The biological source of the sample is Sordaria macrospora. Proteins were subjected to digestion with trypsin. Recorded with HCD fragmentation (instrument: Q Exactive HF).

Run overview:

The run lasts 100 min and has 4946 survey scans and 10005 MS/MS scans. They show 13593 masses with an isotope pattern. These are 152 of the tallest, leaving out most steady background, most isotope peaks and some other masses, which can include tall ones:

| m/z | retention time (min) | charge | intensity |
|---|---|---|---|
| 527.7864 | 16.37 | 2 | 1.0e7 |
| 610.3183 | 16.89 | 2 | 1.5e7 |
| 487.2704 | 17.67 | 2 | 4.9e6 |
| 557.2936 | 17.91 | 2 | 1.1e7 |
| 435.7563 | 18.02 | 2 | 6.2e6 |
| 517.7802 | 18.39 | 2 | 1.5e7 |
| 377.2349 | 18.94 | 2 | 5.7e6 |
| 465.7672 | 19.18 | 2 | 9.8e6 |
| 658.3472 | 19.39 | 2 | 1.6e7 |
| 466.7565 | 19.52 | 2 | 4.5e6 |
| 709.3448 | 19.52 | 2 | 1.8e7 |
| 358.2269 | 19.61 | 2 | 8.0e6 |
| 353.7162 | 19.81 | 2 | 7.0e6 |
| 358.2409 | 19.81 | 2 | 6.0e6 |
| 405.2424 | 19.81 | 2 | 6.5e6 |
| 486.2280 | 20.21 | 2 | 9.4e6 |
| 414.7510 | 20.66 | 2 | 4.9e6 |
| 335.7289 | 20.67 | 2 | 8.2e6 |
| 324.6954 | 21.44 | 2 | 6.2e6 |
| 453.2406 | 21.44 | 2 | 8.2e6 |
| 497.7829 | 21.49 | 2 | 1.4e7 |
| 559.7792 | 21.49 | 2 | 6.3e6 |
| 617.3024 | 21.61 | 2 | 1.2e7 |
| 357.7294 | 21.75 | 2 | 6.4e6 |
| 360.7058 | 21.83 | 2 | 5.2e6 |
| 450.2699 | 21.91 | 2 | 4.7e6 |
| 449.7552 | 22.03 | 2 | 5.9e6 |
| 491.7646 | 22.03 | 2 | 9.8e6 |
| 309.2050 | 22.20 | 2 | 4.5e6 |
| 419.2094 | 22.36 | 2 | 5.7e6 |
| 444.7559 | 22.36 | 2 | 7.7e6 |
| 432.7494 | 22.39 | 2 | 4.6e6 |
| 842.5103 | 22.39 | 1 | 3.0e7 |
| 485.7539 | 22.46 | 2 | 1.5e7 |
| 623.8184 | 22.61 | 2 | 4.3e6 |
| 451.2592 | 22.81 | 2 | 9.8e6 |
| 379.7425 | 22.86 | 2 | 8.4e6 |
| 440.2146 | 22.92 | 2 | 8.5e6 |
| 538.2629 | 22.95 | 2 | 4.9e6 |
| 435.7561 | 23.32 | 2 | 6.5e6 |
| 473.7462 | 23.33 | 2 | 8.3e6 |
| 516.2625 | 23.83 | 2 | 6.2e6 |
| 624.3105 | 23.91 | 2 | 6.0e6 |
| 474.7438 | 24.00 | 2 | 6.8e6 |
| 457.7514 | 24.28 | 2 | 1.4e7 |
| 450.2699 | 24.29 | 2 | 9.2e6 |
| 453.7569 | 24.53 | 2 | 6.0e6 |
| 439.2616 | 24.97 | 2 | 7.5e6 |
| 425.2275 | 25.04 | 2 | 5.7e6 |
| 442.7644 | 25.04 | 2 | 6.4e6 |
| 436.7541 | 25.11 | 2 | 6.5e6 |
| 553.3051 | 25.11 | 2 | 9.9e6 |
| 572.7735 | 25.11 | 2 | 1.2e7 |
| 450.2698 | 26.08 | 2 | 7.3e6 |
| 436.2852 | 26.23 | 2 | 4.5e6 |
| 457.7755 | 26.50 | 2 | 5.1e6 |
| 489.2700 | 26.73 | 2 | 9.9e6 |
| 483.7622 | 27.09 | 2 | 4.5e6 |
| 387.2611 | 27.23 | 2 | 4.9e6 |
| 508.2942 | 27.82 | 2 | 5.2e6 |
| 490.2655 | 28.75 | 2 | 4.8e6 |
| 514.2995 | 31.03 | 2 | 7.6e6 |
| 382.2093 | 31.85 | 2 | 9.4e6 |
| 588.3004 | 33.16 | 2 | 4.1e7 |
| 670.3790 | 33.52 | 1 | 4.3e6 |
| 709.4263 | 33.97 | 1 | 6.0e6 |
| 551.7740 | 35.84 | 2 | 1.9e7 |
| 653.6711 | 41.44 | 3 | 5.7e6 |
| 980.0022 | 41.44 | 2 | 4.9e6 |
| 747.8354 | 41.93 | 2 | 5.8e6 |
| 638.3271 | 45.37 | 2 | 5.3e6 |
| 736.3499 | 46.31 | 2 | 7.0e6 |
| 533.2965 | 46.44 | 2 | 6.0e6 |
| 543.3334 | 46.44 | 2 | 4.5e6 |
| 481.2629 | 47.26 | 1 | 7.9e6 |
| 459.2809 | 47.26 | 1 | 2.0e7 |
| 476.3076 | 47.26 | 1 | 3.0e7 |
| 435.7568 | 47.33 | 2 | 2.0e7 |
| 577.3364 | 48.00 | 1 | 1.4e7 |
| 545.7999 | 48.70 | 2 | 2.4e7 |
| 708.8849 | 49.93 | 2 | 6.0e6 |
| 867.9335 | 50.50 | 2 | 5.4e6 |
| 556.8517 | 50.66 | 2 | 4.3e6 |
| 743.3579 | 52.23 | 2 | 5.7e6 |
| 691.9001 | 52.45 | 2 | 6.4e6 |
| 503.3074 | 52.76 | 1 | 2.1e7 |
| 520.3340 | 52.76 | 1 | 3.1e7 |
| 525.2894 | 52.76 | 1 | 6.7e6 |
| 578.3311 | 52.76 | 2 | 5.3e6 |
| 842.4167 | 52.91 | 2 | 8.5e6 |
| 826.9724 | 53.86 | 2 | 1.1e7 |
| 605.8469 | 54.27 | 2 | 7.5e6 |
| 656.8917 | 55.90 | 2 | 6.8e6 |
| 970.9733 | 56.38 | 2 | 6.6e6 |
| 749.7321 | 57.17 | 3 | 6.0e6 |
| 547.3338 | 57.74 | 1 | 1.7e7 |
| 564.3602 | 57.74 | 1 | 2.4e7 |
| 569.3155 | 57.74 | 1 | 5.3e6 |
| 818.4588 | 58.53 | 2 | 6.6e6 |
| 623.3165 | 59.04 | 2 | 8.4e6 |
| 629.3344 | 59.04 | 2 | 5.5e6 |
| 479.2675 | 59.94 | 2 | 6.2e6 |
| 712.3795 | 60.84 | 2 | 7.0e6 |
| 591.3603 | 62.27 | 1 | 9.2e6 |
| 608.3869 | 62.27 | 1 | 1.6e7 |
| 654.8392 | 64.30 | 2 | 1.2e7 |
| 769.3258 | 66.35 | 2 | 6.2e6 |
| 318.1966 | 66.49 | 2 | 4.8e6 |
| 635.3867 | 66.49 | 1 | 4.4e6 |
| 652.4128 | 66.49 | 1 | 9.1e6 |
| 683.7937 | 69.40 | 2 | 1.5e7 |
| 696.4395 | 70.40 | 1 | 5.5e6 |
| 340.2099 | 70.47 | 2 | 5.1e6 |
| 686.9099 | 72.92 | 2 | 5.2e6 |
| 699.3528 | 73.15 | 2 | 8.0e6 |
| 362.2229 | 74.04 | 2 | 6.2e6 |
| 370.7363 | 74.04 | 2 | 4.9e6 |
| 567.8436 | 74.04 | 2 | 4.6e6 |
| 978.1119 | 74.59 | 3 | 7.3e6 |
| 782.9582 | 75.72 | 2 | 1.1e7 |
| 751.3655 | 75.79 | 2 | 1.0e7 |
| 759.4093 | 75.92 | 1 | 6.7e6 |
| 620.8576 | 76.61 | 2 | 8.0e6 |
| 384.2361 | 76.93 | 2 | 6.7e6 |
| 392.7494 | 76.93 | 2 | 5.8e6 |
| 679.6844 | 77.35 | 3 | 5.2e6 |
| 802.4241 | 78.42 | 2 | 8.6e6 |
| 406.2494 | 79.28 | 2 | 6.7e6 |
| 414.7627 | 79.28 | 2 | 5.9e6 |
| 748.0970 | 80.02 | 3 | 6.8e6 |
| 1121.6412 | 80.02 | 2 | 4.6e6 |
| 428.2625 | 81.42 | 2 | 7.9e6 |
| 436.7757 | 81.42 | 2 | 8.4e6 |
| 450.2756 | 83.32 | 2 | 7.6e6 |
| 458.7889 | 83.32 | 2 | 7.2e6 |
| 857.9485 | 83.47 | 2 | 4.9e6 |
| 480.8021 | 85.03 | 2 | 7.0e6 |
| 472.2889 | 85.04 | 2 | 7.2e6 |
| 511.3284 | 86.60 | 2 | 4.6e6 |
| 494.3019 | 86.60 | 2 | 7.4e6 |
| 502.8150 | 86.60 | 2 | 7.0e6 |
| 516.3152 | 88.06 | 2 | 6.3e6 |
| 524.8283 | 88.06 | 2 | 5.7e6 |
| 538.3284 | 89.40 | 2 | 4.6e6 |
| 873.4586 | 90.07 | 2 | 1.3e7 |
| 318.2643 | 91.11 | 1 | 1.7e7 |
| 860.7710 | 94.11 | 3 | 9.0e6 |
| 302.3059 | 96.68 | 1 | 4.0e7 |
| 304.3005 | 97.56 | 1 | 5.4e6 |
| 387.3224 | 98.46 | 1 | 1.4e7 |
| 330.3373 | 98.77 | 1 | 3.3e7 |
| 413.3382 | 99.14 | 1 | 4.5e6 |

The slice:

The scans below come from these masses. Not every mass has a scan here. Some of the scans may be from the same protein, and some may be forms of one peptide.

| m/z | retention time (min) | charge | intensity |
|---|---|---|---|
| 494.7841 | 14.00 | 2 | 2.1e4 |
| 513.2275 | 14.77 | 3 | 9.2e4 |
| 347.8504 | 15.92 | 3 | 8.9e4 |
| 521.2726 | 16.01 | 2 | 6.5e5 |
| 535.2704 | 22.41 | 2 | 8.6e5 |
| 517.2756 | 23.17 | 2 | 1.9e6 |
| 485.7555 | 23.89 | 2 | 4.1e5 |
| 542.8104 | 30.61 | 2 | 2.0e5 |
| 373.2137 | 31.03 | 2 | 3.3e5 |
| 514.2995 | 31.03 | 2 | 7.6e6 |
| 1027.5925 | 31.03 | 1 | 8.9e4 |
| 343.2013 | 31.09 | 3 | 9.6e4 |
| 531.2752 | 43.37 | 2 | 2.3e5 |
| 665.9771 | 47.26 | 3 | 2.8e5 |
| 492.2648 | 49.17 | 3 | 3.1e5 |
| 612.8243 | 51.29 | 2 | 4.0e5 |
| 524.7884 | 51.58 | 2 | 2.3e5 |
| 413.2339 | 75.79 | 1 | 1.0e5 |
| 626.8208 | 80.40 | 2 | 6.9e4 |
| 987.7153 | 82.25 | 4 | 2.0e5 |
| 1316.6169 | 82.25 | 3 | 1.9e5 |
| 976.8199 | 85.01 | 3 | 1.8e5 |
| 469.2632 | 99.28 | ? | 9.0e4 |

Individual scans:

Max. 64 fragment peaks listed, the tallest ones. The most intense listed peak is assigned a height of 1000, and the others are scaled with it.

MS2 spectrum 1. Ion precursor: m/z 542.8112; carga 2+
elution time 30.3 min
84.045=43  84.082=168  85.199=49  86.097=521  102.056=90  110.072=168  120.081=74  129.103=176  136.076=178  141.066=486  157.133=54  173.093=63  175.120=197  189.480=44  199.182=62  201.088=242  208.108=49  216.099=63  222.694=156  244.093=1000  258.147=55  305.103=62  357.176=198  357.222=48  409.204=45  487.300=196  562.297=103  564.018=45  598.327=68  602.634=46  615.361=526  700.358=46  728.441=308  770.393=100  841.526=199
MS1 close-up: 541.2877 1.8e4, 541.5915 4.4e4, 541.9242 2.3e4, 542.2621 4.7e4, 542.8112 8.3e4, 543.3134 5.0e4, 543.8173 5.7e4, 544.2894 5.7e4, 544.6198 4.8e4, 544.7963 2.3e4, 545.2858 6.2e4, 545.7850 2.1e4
Marked peaks: 84.045 is Q-NH3 immonium | 86.097 is L/I immonium | 175.120 is y1 | 216.099 is a2 | 244.093 is b2 | 357.176 is b3 | 487.300 is y5 | 598.327 is b5 | 615.361 is y6 | 728.441 is y7 | 841.526 is y8
Ranking:
1. AD(+57.02)LIQAAVAR, low
2. (+57.02)-ADLIQAAVAR, very low

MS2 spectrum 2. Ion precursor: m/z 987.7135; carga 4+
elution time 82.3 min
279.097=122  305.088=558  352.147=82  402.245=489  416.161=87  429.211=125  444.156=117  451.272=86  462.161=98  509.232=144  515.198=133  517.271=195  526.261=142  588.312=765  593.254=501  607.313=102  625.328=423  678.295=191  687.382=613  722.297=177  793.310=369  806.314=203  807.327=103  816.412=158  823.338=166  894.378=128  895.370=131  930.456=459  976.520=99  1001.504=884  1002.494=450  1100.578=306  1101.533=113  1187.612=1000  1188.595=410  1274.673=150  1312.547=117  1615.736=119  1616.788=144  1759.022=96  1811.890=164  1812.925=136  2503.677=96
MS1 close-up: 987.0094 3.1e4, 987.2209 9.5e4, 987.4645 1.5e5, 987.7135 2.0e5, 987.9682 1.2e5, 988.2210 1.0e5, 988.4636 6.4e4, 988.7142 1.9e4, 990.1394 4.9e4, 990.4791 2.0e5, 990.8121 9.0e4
Marked peaks: 279.097 is b2 | 402.245 is y3 | 416.161 is internal PASC(+57.02) | 462.161 is b4-H2O | 517.271 is y4 | 588.312 is y5 | 593.254 is b5 | 678.295 is internal PASC(+57.02)YV | 687.382 is y6 | 722.297 is b6 | 806.314 is b7-NH3 | 816.412 is y7 | 823.338 is b7 | 930.456 is y8 | 1001.504 is y9 | 1100.578 is y10 | 1187.612 is y11 | 1616.788 is y16 | 1812.925 is y18
Ranking:
1. DYSNLETPASC(+57.02)YVDFC(+57.02)LVPVGTGN(+0.98)VSVANEVADVQR as its M+1 isotope, medium
2. DYSNLETPASC(+57.02)YVDFC(+57.02)LVPVGTGNVSVANEVADVQR as its M+2 isotope, very low

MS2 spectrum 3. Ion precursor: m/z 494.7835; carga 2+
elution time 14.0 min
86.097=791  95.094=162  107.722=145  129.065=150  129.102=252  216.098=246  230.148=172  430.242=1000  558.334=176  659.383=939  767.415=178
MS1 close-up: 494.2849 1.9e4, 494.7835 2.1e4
Marked peaks: 86.097 is L/I immonium | 129.065 is b2 | 216.098 is b3 | 230.148 is internal TK | 430.242 is y4 | 558.334 is b6 | 659.383 is y6
Ranking:
1. AGSITKPSAR as its M+1 isotope, medium

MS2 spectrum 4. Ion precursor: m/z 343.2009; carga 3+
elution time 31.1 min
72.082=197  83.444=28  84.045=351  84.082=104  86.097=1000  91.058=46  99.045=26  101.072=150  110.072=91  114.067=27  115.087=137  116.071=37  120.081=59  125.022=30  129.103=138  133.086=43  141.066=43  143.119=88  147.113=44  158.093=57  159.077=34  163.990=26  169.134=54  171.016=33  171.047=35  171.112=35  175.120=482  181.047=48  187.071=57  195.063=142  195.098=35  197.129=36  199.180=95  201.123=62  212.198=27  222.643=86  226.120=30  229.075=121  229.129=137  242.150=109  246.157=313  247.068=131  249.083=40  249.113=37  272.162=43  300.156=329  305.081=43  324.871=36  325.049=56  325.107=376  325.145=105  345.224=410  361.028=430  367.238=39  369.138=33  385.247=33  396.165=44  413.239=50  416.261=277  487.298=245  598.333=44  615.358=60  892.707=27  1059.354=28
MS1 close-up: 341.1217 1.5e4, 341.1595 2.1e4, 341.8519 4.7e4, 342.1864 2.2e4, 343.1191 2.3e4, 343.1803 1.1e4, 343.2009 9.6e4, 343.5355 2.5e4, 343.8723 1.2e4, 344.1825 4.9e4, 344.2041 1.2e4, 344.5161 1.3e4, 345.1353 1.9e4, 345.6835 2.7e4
Marked peaks: 72.082 is V immonium | 84.045 is Q-NH3 immonium | 86.097 is L/I immonium | 101.072 is Q immonium | 143.119 is internal AV-CO | 158.093 is y1-NH3 | 159.077 is a2 | 171.112 is internal AV | 175.120 is y1 | 187.071 is b2 | 229.129 is y2-NH3 | 242.150 is internal IQ | 246.157 is y2 | 272.162 is a3 | 300.156 is b3 | 345.224 is y3 | 385.247 is a4 | 413.239 is b4 | 416.261 is y4 | 487.298 is y5 | 598.333 is y6-NH3 | 615.358 is y6
Ranking:
1. ADLIQAAVAR, high

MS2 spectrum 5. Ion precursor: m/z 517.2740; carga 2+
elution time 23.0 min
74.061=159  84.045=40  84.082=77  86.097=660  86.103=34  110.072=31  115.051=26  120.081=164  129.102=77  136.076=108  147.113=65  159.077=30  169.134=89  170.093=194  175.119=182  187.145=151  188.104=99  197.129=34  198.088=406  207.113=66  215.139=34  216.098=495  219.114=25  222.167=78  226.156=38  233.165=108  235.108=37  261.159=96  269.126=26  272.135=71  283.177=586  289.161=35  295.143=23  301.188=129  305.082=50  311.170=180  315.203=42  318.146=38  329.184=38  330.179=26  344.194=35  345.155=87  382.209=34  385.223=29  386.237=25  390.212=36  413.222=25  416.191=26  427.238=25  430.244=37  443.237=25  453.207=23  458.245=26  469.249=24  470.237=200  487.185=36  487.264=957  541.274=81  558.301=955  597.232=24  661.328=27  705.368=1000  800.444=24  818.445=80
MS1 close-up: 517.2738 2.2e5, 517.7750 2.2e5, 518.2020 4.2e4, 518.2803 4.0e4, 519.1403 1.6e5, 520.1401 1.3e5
Marked peaks: 74.061 is T immonium | 86.097 is L/I immonium | 115.051 is b2 | 120.081 is F immonium | 159.077 is internal GT | 175.119 is y1 | 187.145 is internal TL-CO | 188.104 is a3 | 197.129 is internal TL-H2O | 198.088 is b3-H2O | 215.139 is internal TL | 216.098 is b3 | 219.114 is internal FA | 233.165 is internal LF-CO | 261.159 is internal LF | 272.135 is y2-NH3 | 289.161 is y2 | 301.188 is a4 | 311.170 is b4-H2O | 329.184 is b4 | 390.212 is y3 | 458.245 is b5-H2O | 469.249 is y4-H2O | 470.237 is y4-NH3 | 487.264 is y4 | 541.274 is y5-NH3 | 558.301 is y5 | 705.368 is y6 | 800.444 is y7-H2O
Ranking:
1. GGTLFAPTNR, high

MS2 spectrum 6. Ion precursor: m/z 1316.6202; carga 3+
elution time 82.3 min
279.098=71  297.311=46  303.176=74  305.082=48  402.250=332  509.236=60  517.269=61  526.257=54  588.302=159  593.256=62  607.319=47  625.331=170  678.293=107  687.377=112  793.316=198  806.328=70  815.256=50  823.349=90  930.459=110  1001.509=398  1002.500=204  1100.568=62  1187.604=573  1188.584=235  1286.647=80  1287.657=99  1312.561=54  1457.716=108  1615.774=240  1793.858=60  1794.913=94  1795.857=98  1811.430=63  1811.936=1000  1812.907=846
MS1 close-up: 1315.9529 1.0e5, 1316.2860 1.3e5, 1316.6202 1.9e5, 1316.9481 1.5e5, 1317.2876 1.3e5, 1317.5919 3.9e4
Marked peaks: 279.098 is b2 | 303.176 is y2 | 402.250 is y3 | 517.269 is y4 | 526.257 is internal PVGTGN | 588.302 is y5 | 593.256 is b5 | 678.293 is internal PASC(+57.02)YV | 687.377 is y6 | 806.328 is b7-NH3 | 823.349 is b7 | 930.459 is y8 | 1001.509 is y9 | 1100.568 is y10 | 1187.604 is y11 | 1286.647 is y12 | 1287.657 is y12 isotope | 1457.716 is y14 | 1615.774 is y16 | 1794.913 is y18-NH3 | 1811.936 is y18
Ranking:
1. DYSNLETPASC(+57.02)YVDFC(+57.02)LVPVGTGNVSVANEVADVQR as its M+2 isotope, fairly high

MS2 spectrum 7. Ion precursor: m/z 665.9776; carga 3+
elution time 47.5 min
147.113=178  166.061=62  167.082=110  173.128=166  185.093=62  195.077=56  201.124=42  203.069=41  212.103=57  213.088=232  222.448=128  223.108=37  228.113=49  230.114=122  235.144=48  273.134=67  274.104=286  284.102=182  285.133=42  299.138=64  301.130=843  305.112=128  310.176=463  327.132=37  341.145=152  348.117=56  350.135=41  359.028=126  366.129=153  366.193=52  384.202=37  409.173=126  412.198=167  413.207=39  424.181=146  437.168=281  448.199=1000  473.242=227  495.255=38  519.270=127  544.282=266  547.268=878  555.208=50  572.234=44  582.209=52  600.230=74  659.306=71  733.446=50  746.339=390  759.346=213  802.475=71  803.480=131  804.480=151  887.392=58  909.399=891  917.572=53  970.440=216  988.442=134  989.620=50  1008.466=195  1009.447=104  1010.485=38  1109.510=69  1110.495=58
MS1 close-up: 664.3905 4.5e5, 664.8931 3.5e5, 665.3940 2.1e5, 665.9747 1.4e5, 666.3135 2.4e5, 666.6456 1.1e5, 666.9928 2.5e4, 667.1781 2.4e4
Marked peaks: 147.113 is y1 | 173.128 is internal TV-CO | 185.093 is internal PD-CO | 201.124 is internal TV | 203.069 is internal SD | 212.103 is internal QT-H2O | 213.088 is internal PD | 230.114 is internal QT | 273.134 is a2 | 274.104 is internal SDA | 285.133 is internal HF | 299.138 is internal YY-CO | 301.130 is b2 | 310.176 is y2 | 327.132 is internal YY | 341.145 is internal PDQ | 348.117 is internal YSD-H2O | 350.135 is internal DAY | 366.129 is internal YSD | 384.202 is internal HFV | 437.168 is internal YSDA | 448.199 is b3 | 473.242 is y3 | 519.270 is a4 | 544.282 is y4 | 547.268 is b4 | 659.306 is y5 | 746.339 is y6 | 759.346 is b6 | 887.392 is b7 | 909.399 is y7 | 970.440 is b8-H2O | 988.442 is b8 | 1008.466 is y8 | 1109.510 is y9
Ranking:
1. YHFVPDQTVYSDAYYK, high

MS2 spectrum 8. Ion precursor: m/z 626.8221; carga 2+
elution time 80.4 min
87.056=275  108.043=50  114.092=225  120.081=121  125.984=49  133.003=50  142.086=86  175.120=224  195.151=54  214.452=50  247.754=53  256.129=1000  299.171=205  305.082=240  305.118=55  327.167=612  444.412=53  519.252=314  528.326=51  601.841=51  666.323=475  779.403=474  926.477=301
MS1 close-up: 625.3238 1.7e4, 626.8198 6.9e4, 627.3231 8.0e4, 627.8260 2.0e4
Marked peaks: 87.056 is N immonium | 114.092 is a1 | 120.081 is F immonium | 142.086 is b1 | 175.120 is y1 | 256.129 is b2 | 299.171 is a3 | 327.167 is b3 | 519.252 is y4 | 666.323 is y5 | 779.403 is y6 | 926.477 is y7
Ranking:
1. (+27.99)-LNAFLFNTER, fairly high

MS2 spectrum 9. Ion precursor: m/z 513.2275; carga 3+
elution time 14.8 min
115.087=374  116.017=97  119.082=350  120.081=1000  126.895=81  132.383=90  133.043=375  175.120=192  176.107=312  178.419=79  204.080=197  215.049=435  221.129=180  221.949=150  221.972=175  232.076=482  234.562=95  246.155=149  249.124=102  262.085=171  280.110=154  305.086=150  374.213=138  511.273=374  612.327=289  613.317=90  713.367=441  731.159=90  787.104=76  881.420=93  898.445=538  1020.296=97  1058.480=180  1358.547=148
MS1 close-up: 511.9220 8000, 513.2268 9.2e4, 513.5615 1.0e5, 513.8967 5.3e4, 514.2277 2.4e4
Marked peaks: 120.081 is F immonium | 133.043 is C(cam) immonium | 175.120 is y1 | 204.080 is a2 | 221.129 is internal FT-CO | 232.076 is b2 | 246.155 is y2 | 249.124 is internal FT | 262.085 is internal TC(+57.02) | 374.213 is y3 | 511.273 is y4 | 612.327 is y5 | 713.367 is y6 | 881.420 is y8-NH3 | 898.445 is y8 | 1058.480 is y9
Ranking:
1. AC(+57.02)FTC(+57.02)GQTTHQAR, high

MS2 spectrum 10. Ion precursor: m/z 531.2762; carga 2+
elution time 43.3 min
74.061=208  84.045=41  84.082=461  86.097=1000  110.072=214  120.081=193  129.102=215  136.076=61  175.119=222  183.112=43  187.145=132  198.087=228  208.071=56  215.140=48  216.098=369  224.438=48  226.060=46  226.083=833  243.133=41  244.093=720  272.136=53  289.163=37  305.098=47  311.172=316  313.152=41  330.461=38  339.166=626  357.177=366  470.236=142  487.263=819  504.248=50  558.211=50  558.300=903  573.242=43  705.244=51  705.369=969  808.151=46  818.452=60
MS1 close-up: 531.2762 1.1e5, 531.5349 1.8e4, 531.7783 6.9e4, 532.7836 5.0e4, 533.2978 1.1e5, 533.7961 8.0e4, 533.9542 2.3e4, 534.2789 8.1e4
Compared with scan 5, this peptide measures about 28.00 Da heavier. The peaks in common include that scan's y1, y2, y4, y5 and y6.
Marked peaks: 74.061 is T immonium | 86.097 is L/I immonium | 120.081 is F immonium | 175.119 is y1 | 187.145 is internal TL-CO | 215.140 is internal TL | 216.098 is a3 | 226.083 is b3-H2O | 244.093 is b3 | 272.136 is y2-NH3 | 289.163 is y2 | 313.152 is internal PTN | 339.166 is b4-H2O | 357.177 is b4 | 470.236 is y4-NH3 | 487.263 is y4 | 504.248 is b5 | 558.300 is y5 | 705.369 is y6 | 818.452 is y7
Ranking:
1. (+27.99)-GGTLFAPTNR, fairly high

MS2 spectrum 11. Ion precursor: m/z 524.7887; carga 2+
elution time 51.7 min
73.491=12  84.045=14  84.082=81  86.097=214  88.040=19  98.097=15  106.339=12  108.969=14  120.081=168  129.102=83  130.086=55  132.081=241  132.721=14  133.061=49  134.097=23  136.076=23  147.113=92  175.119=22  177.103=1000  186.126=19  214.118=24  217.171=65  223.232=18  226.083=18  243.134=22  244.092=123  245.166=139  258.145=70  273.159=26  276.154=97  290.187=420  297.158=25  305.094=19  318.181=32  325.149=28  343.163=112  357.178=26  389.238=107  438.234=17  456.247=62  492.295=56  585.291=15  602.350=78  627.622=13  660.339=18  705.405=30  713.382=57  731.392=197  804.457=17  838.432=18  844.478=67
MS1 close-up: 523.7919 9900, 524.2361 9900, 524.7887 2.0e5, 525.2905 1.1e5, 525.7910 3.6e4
Marked peaks: 84.045 is E-H2O immonium | 84.082 is K-NH3 immonium | 86.097 is L/I immonium | 129.102 is y1-H2O | 130.086 is y1-NH3 | 147.113 is y1 | 258.145 is b2 | 276.154 is y2 | 389.238 is y3 | 660.339 is b6
Ranking:
1. KEAM(+15.99)LALEK, medium
2. SSRITDLEK, very low

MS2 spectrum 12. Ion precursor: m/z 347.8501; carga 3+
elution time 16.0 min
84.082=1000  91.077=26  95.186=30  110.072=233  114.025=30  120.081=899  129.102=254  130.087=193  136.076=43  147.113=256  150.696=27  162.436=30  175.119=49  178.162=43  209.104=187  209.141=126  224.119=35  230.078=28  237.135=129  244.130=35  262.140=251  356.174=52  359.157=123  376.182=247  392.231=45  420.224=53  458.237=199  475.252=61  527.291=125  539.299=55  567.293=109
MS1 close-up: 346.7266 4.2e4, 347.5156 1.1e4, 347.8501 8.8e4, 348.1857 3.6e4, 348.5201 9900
Marked peaks: 84.082 is K-NH3 immonium | 120.081 is F immonium | 129.102 is y1-H2O | 130.087 is y1-NH3 | 136.076 is Y immonium | 147.113 is y1 | 230.078 is internal ND | 244.130 is y2-H2O | 262.140 is y2 | 359.157 is y3-NH3 | 376.182 is y3 | 392.231 is a4 | 420.224 is b4 | 475.252 is y4 | 539.299 is a5 | 567.293 is b5
Ranking:
1. KYAGFVNDK, high

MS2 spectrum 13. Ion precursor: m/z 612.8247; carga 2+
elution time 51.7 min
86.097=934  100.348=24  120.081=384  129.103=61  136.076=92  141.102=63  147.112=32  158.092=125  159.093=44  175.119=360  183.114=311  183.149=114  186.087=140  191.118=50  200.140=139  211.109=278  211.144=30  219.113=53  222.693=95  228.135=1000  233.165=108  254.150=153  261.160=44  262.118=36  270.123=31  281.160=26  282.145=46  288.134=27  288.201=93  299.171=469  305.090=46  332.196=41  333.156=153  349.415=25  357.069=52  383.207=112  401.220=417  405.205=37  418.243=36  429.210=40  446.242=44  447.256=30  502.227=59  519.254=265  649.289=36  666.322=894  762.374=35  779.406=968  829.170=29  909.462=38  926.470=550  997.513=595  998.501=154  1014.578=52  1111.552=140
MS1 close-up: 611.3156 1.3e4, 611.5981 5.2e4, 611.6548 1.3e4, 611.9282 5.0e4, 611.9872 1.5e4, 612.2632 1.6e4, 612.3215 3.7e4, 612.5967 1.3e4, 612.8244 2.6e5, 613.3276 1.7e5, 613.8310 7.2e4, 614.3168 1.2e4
Relative to scan 8, this peptide measures about 27.99 Da lighter. The peaks in common include that scan's y1, y4, y5, y6 and y7. Moved by the same mass: scan 8's b2 to 228.135, b3 to 299.171.
Marked peaks: 86.097 is L/I immonium | 120.081 is F immonium | 158.092 is y1-NH3 | 175.119 is y1 | 186.087 is internal NA | 191.118 is internal AF-CO | 200.140 is a2 | 211.109 is b2-NH3 | 219.113 is internal AF | 228.135 is b2 | 233.165 is internal FL-CO | 261.160 is internal FL | 262.118 is internal FN | 281.160 is b3-H2O | 282.145 is b3-NH3 | 299.171 is b3 | 332.196 is internal AFL | 333.156 is internal NAF | 405.205 is y3 | 418.243 is a4 | 429.210 is b4-NH3 | 446.242 is b4 | 502.227 is y4-NH3 | 519.254 is y4 | 666.322 is y5 | 762.374 is y6-NH3 | 779.406 is y6 | 926.470 is y7 | 997.513 is y8 | 1111.552 is y9
Ranking:
1. LNAFLFNTER, high

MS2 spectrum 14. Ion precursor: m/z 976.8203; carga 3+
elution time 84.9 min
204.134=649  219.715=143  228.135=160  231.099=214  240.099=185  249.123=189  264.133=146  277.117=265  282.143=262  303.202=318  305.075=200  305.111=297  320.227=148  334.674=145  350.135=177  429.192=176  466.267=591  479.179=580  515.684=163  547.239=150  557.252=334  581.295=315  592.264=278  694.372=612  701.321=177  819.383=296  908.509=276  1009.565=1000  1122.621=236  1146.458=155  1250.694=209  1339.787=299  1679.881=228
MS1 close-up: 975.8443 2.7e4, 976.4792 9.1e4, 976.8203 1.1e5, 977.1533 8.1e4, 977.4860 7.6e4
Marked peaks: 204.134 is y2 | 228.135 is internal LN | 231.099 is internal TE | 249.123 is internal FE-CO | 277.117 is internal FE | 282.143 is y5-H2O^2+ | 303.202 is y3 | 350.135 is b3 | 466.267 is y4 | 479.179 is b4 | 581.295 is y5 | 592.264 is b5 | 694.372 is y6 | 819.383 is b7 | 908.509 is y8 | 1009.565 is y9 | 1122.621 is y10 | 1250.694 is y11
Ranking:
1. SDFELNITEEAPTTEQLTTILDYVGK as its M+1 isotope, fairly high

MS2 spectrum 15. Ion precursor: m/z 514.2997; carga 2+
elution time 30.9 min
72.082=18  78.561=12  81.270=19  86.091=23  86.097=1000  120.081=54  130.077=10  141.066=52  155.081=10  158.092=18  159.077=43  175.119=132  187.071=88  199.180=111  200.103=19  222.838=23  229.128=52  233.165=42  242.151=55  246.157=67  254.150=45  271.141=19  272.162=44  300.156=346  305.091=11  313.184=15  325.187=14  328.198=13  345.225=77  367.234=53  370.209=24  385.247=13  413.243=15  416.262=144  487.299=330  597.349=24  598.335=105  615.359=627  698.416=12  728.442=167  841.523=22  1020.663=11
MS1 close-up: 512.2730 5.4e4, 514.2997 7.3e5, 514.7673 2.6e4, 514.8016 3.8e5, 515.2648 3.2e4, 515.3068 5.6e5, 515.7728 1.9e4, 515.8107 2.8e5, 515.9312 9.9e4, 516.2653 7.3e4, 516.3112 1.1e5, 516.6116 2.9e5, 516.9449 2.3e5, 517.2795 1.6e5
The same neutral mass as scan 4, at another charge and at about the same time. Shared peaks include scan 4's b3, b4, y1, y2, y3, y4, y5 and y6.
Marked peaks: 72.082 is V immonium | 86.097 is L/I immonium | 158.092 is y1-NH3 | 159.077 is a2 | 175.119 is y1 | 187.071 is b2 | 200.103 is internal QA | 229.128 is y2-NH3 | 242.151 is internal IQ | 246.157 is y2 | 271.141 is internal QAA | 272.162 is a3 | 300.156 is b3 | 328.198 is y3-NH3 | 345.225 is y3 | 370.209 is internal QAAV | 385.247 is a4 | 413.243 is b4 | 416.262 is y4 | 487.299 is y5 | 598.335 is y6-NH3 | 615.359 is y6 | 728.442 is y7 | 841.523 is y8
Ranking:
1. ADLIQAAVAR, high

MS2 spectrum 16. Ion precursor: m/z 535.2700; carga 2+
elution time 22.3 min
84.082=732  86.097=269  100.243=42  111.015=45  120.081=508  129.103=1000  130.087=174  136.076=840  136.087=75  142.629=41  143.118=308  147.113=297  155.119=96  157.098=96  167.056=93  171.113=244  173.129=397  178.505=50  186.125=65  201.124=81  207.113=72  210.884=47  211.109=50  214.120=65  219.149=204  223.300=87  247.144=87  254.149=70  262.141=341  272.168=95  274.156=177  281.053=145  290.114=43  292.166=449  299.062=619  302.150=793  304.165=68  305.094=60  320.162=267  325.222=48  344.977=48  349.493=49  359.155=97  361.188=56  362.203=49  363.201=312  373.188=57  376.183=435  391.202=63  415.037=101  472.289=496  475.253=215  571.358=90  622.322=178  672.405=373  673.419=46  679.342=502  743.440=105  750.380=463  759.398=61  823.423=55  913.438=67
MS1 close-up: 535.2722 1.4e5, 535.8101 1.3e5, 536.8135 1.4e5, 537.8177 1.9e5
Against scan 12, the neutral mass is about 28.00 Da heavier. Shared peaks include that scan's y1, y2, y3 and y4.
Marked peaks: 84.082 is K-NH3 immonium | 120.081 is F immonium | 129.103 is a1 | 130.087 is y1-NH3 | 136.076 is Y immonium | 147.113 is y1 | 157.098 is b1 | 186.125 is internal VN-CO | 214.120 is internal VN | 219.149 is internal FV-CO | 247.144 is internal FV | 262.141 is y2 | 292.166 is a2 | 302.150 is b2-H2O | 304.165 is internal GFV | 320.162 is b2 | 359.155 is y3-NH3 | 361.188 is internal FVN | 363.201 is a3 | 373.188 is b3-H2O | 376.183 is y3 | 391.202 is b3 | 475.253 is y4 | 622.322 is y5 | 679.342 is y6 | 750.380 is y7 | 913.438 is y8
Ranking:
1. (+27.99)-KYAGFVNDK, fairly high

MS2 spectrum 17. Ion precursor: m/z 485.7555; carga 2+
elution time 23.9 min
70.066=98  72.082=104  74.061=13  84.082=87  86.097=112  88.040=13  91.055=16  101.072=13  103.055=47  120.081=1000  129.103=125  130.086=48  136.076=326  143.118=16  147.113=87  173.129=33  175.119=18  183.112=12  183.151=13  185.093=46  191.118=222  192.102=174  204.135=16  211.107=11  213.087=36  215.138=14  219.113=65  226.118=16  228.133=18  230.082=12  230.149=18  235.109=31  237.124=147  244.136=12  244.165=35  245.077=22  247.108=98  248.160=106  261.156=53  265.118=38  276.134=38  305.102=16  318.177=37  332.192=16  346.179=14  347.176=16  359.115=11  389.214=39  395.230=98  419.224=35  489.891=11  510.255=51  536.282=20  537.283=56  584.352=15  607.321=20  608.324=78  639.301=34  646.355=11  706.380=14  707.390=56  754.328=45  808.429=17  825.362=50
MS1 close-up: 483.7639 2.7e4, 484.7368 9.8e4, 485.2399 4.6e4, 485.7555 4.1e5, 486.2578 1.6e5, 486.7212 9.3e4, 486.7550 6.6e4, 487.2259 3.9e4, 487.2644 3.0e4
Marked peaks: 72.082 is V immonium | 74.061 is T immonium | 84.082 is K-NH3 immonium | 120.081 is F immonium | 129.103 is y1-H2O | 130.086 is y1-NH3 | 136.076 is Y immonium | 147.113 is y1 | 191.118 is internal AF-CO | 219.113 is internal AF | 237.124 is a2 | 247.108 is b2-H2O | 261.156 is y2 | 265.118 is b2 | 276.134 is internal AFG | 332.192 is y3 | 346.179 is b3-H2O | 389.214 is y4 | 536.282 is y5 | 607.321 is y6
Ranking:
1. YTVAFGANK, high

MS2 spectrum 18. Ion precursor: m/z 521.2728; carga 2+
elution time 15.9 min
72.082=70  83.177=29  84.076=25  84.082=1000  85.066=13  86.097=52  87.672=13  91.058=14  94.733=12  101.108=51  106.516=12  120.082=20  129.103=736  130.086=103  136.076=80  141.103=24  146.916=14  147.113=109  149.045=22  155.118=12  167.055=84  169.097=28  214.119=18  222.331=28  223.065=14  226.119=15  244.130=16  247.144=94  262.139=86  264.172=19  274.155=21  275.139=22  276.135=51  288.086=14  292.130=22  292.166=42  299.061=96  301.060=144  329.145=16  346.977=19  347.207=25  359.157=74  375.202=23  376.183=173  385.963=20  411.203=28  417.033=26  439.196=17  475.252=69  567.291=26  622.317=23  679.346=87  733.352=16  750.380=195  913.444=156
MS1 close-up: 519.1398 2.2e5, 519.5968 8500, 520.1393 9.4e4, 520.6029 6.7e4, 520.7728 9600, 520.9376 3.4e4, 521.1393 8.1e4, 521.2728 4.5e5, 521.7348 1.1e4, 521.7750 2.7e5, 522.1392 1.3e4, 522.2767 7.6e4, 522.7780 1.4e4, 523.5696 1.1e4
The same neutral mass as scan 12, in a different charge state and at about the same time. The peaks in common include scan 12's b5, y1, y2, y3 and y4.
Marked peaks: 72.082 is V immonium | 84.082 is K-NH3 immonium | 101.108 is a1 | 120.082 is F immonium | 129.103 is y1-H2O | 130.086 is y1-NH3 | 136.076 is Y immonium | 147.113 is y1 | 244.130 is y2-H2O | 262.139 is y2 | 264.172 is a2 | 274.155 is b2-H2O | 275.139 is b2-NH3 | 276.135 is internal AGF | 292.130 is internal YAG | 292.166 is b2 | 329.145 is internal VND | 359.157 is y3-NH3 | 375.202 is internal AGFV | 376.183 is y3 | 439.196 is internal YAGF | 475.252 is y4 | 567.291 is b5 | 622.317 is y5 | 679.346 is y6 | 733.352 is y7-NH3 | 750.380 is y7 | 913.444 is y8
Ranking:
1. KYAGFVNDK, high

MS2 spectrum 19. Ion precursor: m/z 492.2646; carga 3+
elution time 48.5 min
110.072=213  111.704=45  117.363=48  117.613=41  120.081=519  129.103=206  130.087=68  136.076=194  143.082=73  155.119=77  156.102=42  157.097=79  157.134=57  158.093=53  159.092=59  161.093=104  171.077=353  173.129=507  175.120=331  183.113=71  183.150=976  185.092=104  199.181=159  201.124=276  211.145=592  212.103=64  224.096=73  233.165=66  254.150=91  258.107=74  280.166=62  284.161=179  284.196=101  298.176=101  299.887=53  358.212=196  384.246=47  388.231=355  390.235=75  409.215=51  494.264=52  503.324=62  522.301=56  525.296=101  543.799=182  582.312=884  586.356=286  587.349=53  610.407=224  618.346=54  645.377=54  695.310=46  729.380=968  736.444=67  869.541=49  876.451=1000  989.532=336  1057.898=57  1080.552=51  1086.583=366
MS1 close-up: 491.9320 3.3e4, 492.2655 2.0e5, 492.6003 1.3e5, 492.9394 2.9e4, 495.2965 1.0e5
Marked peaks: 110.072 is H immonium | 120.081 is F immonium | 129.103 is internal GV-CO | 157.097 is internal GV | 158.093 is y1-NH3 | 173.129 is a2 | 175.120 is y1 | 183.113 is b2-H2O | 183.150 is internal PL-CO | 185.092 is internal SP | 201.124 is b2 | 211.145 is internal PL | 280.166 is internal SPL-H2O | 284.161 is b3-H2O | 298.176 is internal SPL | 358.212 is internal PLF | 388.231 is y4 | 543.799 is y10^2+ | 582.312 is y6 | 729.380 is y7 | 876.451 is y8 | 989.532 is y9 | 1086.583 is y10
Ranking:
1. LSTSPLFFGHGGVR, high

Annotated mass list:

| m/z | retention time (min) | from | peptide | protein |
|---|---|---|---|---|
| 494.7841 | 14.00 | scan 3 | AGSITKPSAR as its M+1 isotope (uncertain) | Ribosomal eL28/Mak16 domain-containing protein (A0A8S8ZJB6), if the peptide is right |
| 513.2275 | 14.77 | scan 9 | AC(+57.02)FTC(+57.02)GQTTHQAR | CCHC-type domain-containing protein (A0A8S8ZZ80) |
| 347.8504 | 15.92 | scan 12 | KYAGFVNDK | Ribosomal eL28/Mak16 domain-containing protein (A0A8S8ZJB6) |
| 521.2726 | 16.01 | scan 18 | KYAGFVNDK | Ribosomal eL28/Mak16 domain-containing protein (A0A8S8ZJB6) |
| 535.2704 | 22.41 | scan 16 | (+27.99)-KYAGFVNDK | Ribosomal eL28/Mak16 domain-containing protein (A0A8S8ZJB6) |
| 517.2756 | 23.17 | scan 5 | GGTLFAPTNR | FAS1 domain-containing protein (A0A8S8ZUV7) |
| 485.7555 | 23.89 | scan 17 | YTVAFGANK | Ribosomal eL28/Mak16 domain-containing protein (A0A8S8ZJB6) |
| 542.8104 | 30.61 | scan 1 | AD(+57.02)LIQAAVAR (only a guess) | Ribosomal eL28/Mak16 domain-containing protein (A0A8S8ZJB6), if the peptide is right |
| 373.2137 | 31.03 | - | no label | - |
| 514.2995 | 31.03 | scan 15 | ADLIQAAVAR | Ribosomal eL28/Mak16 domain-containing protein (A0A8S8ZJB6) |
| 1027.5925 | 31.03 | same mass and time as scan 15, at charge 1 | ADLIQAAVAR | Ribosomal eL28/Mak16 domain-containing protein (A0A8S8ZJB6) |
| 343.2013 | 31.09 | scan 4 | ADLIQAAVAR | Ribosomal eL28/Mak16 domain-containing protein (A0A8S8ZJB6) |
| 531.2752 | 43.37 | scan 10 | (+27.99)-GGTLFAPTNR | FAS1 domain-containing protein (A0A8S8ZUV7) |
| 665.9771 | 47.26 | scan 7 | YHFVPDQTVYSDAYYK | FAS1 domain-containing protein (A0A8S8ZUV7) |
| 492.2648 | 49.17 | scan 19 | LSTSPLFFGHGGVR | FAS1 domain-containing protein (A0A8S8ZUV7) |
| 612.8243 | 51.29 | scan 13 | LNAFLFNTER | FAS1 domain-containing protein (A0A8S8ZUV7) |
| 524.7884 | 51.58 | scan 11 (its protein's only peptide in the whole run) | KEAM(+15.99)LALEK (uncertain) | SET domain-containing protein (A0A8S8ZWZ7), if the peptide is right (rests on one peptide) |
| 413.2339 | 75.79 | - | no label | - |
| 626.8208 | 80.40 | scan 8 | (+27.99)-LNAFLFNTER | FAS1 domain-containing protein (A0A8S8ZUV7) |
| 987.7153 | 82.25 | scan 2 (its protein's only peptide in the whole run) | DYSNLETPASC(+57.02)YVDFC(+57.02)LVPVGTGN(+0.98)VSVANEVADVQR as its M+1 isotope (uncertain) | Thiamine-binding protein domain-containing protein (A0A8S8ZRD3) (rests on one peptide) |
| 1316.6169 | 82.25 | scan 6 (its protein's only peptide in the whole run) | DYSNLETPASC(+57.02)YVDFC(+57.02)LVPVGTGNVSVANEVADVQR as its M+2 isotope | Thiamine-binding protein domain-containing protein (A0A8S8ZRD3) (rests on one peptide) |
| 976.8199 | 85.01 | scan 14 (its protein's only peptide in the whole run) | SDFELNITEEAPTTEQLTTILDYVGK as its M+1 isotope | Uncharacterized protein (A0A8S8ZRZ6) (rests on one peptide) |
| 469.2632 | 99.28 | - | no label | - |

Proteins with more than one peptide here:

- Scans 4, 12, 15, 16, 17 and 18: 3 peptides of Ribosomal eL28/Mak16 domain-containing protein (SMACR_07107, A0A8S8ZJB6). These scans cover residues 47-55, 84-92 and 112-121 of its 152 residues. Scans 1 and 3 may belong here too.
- Scans 5, 7, 8, 10, 13 and 19: 4 peptides of FAS1 domain-containing protein (SMACR_01367, A0A8S8ZUV7). These scans cover residues 278-291, 389-398, 407-416 and 427-442 of its 564 residues.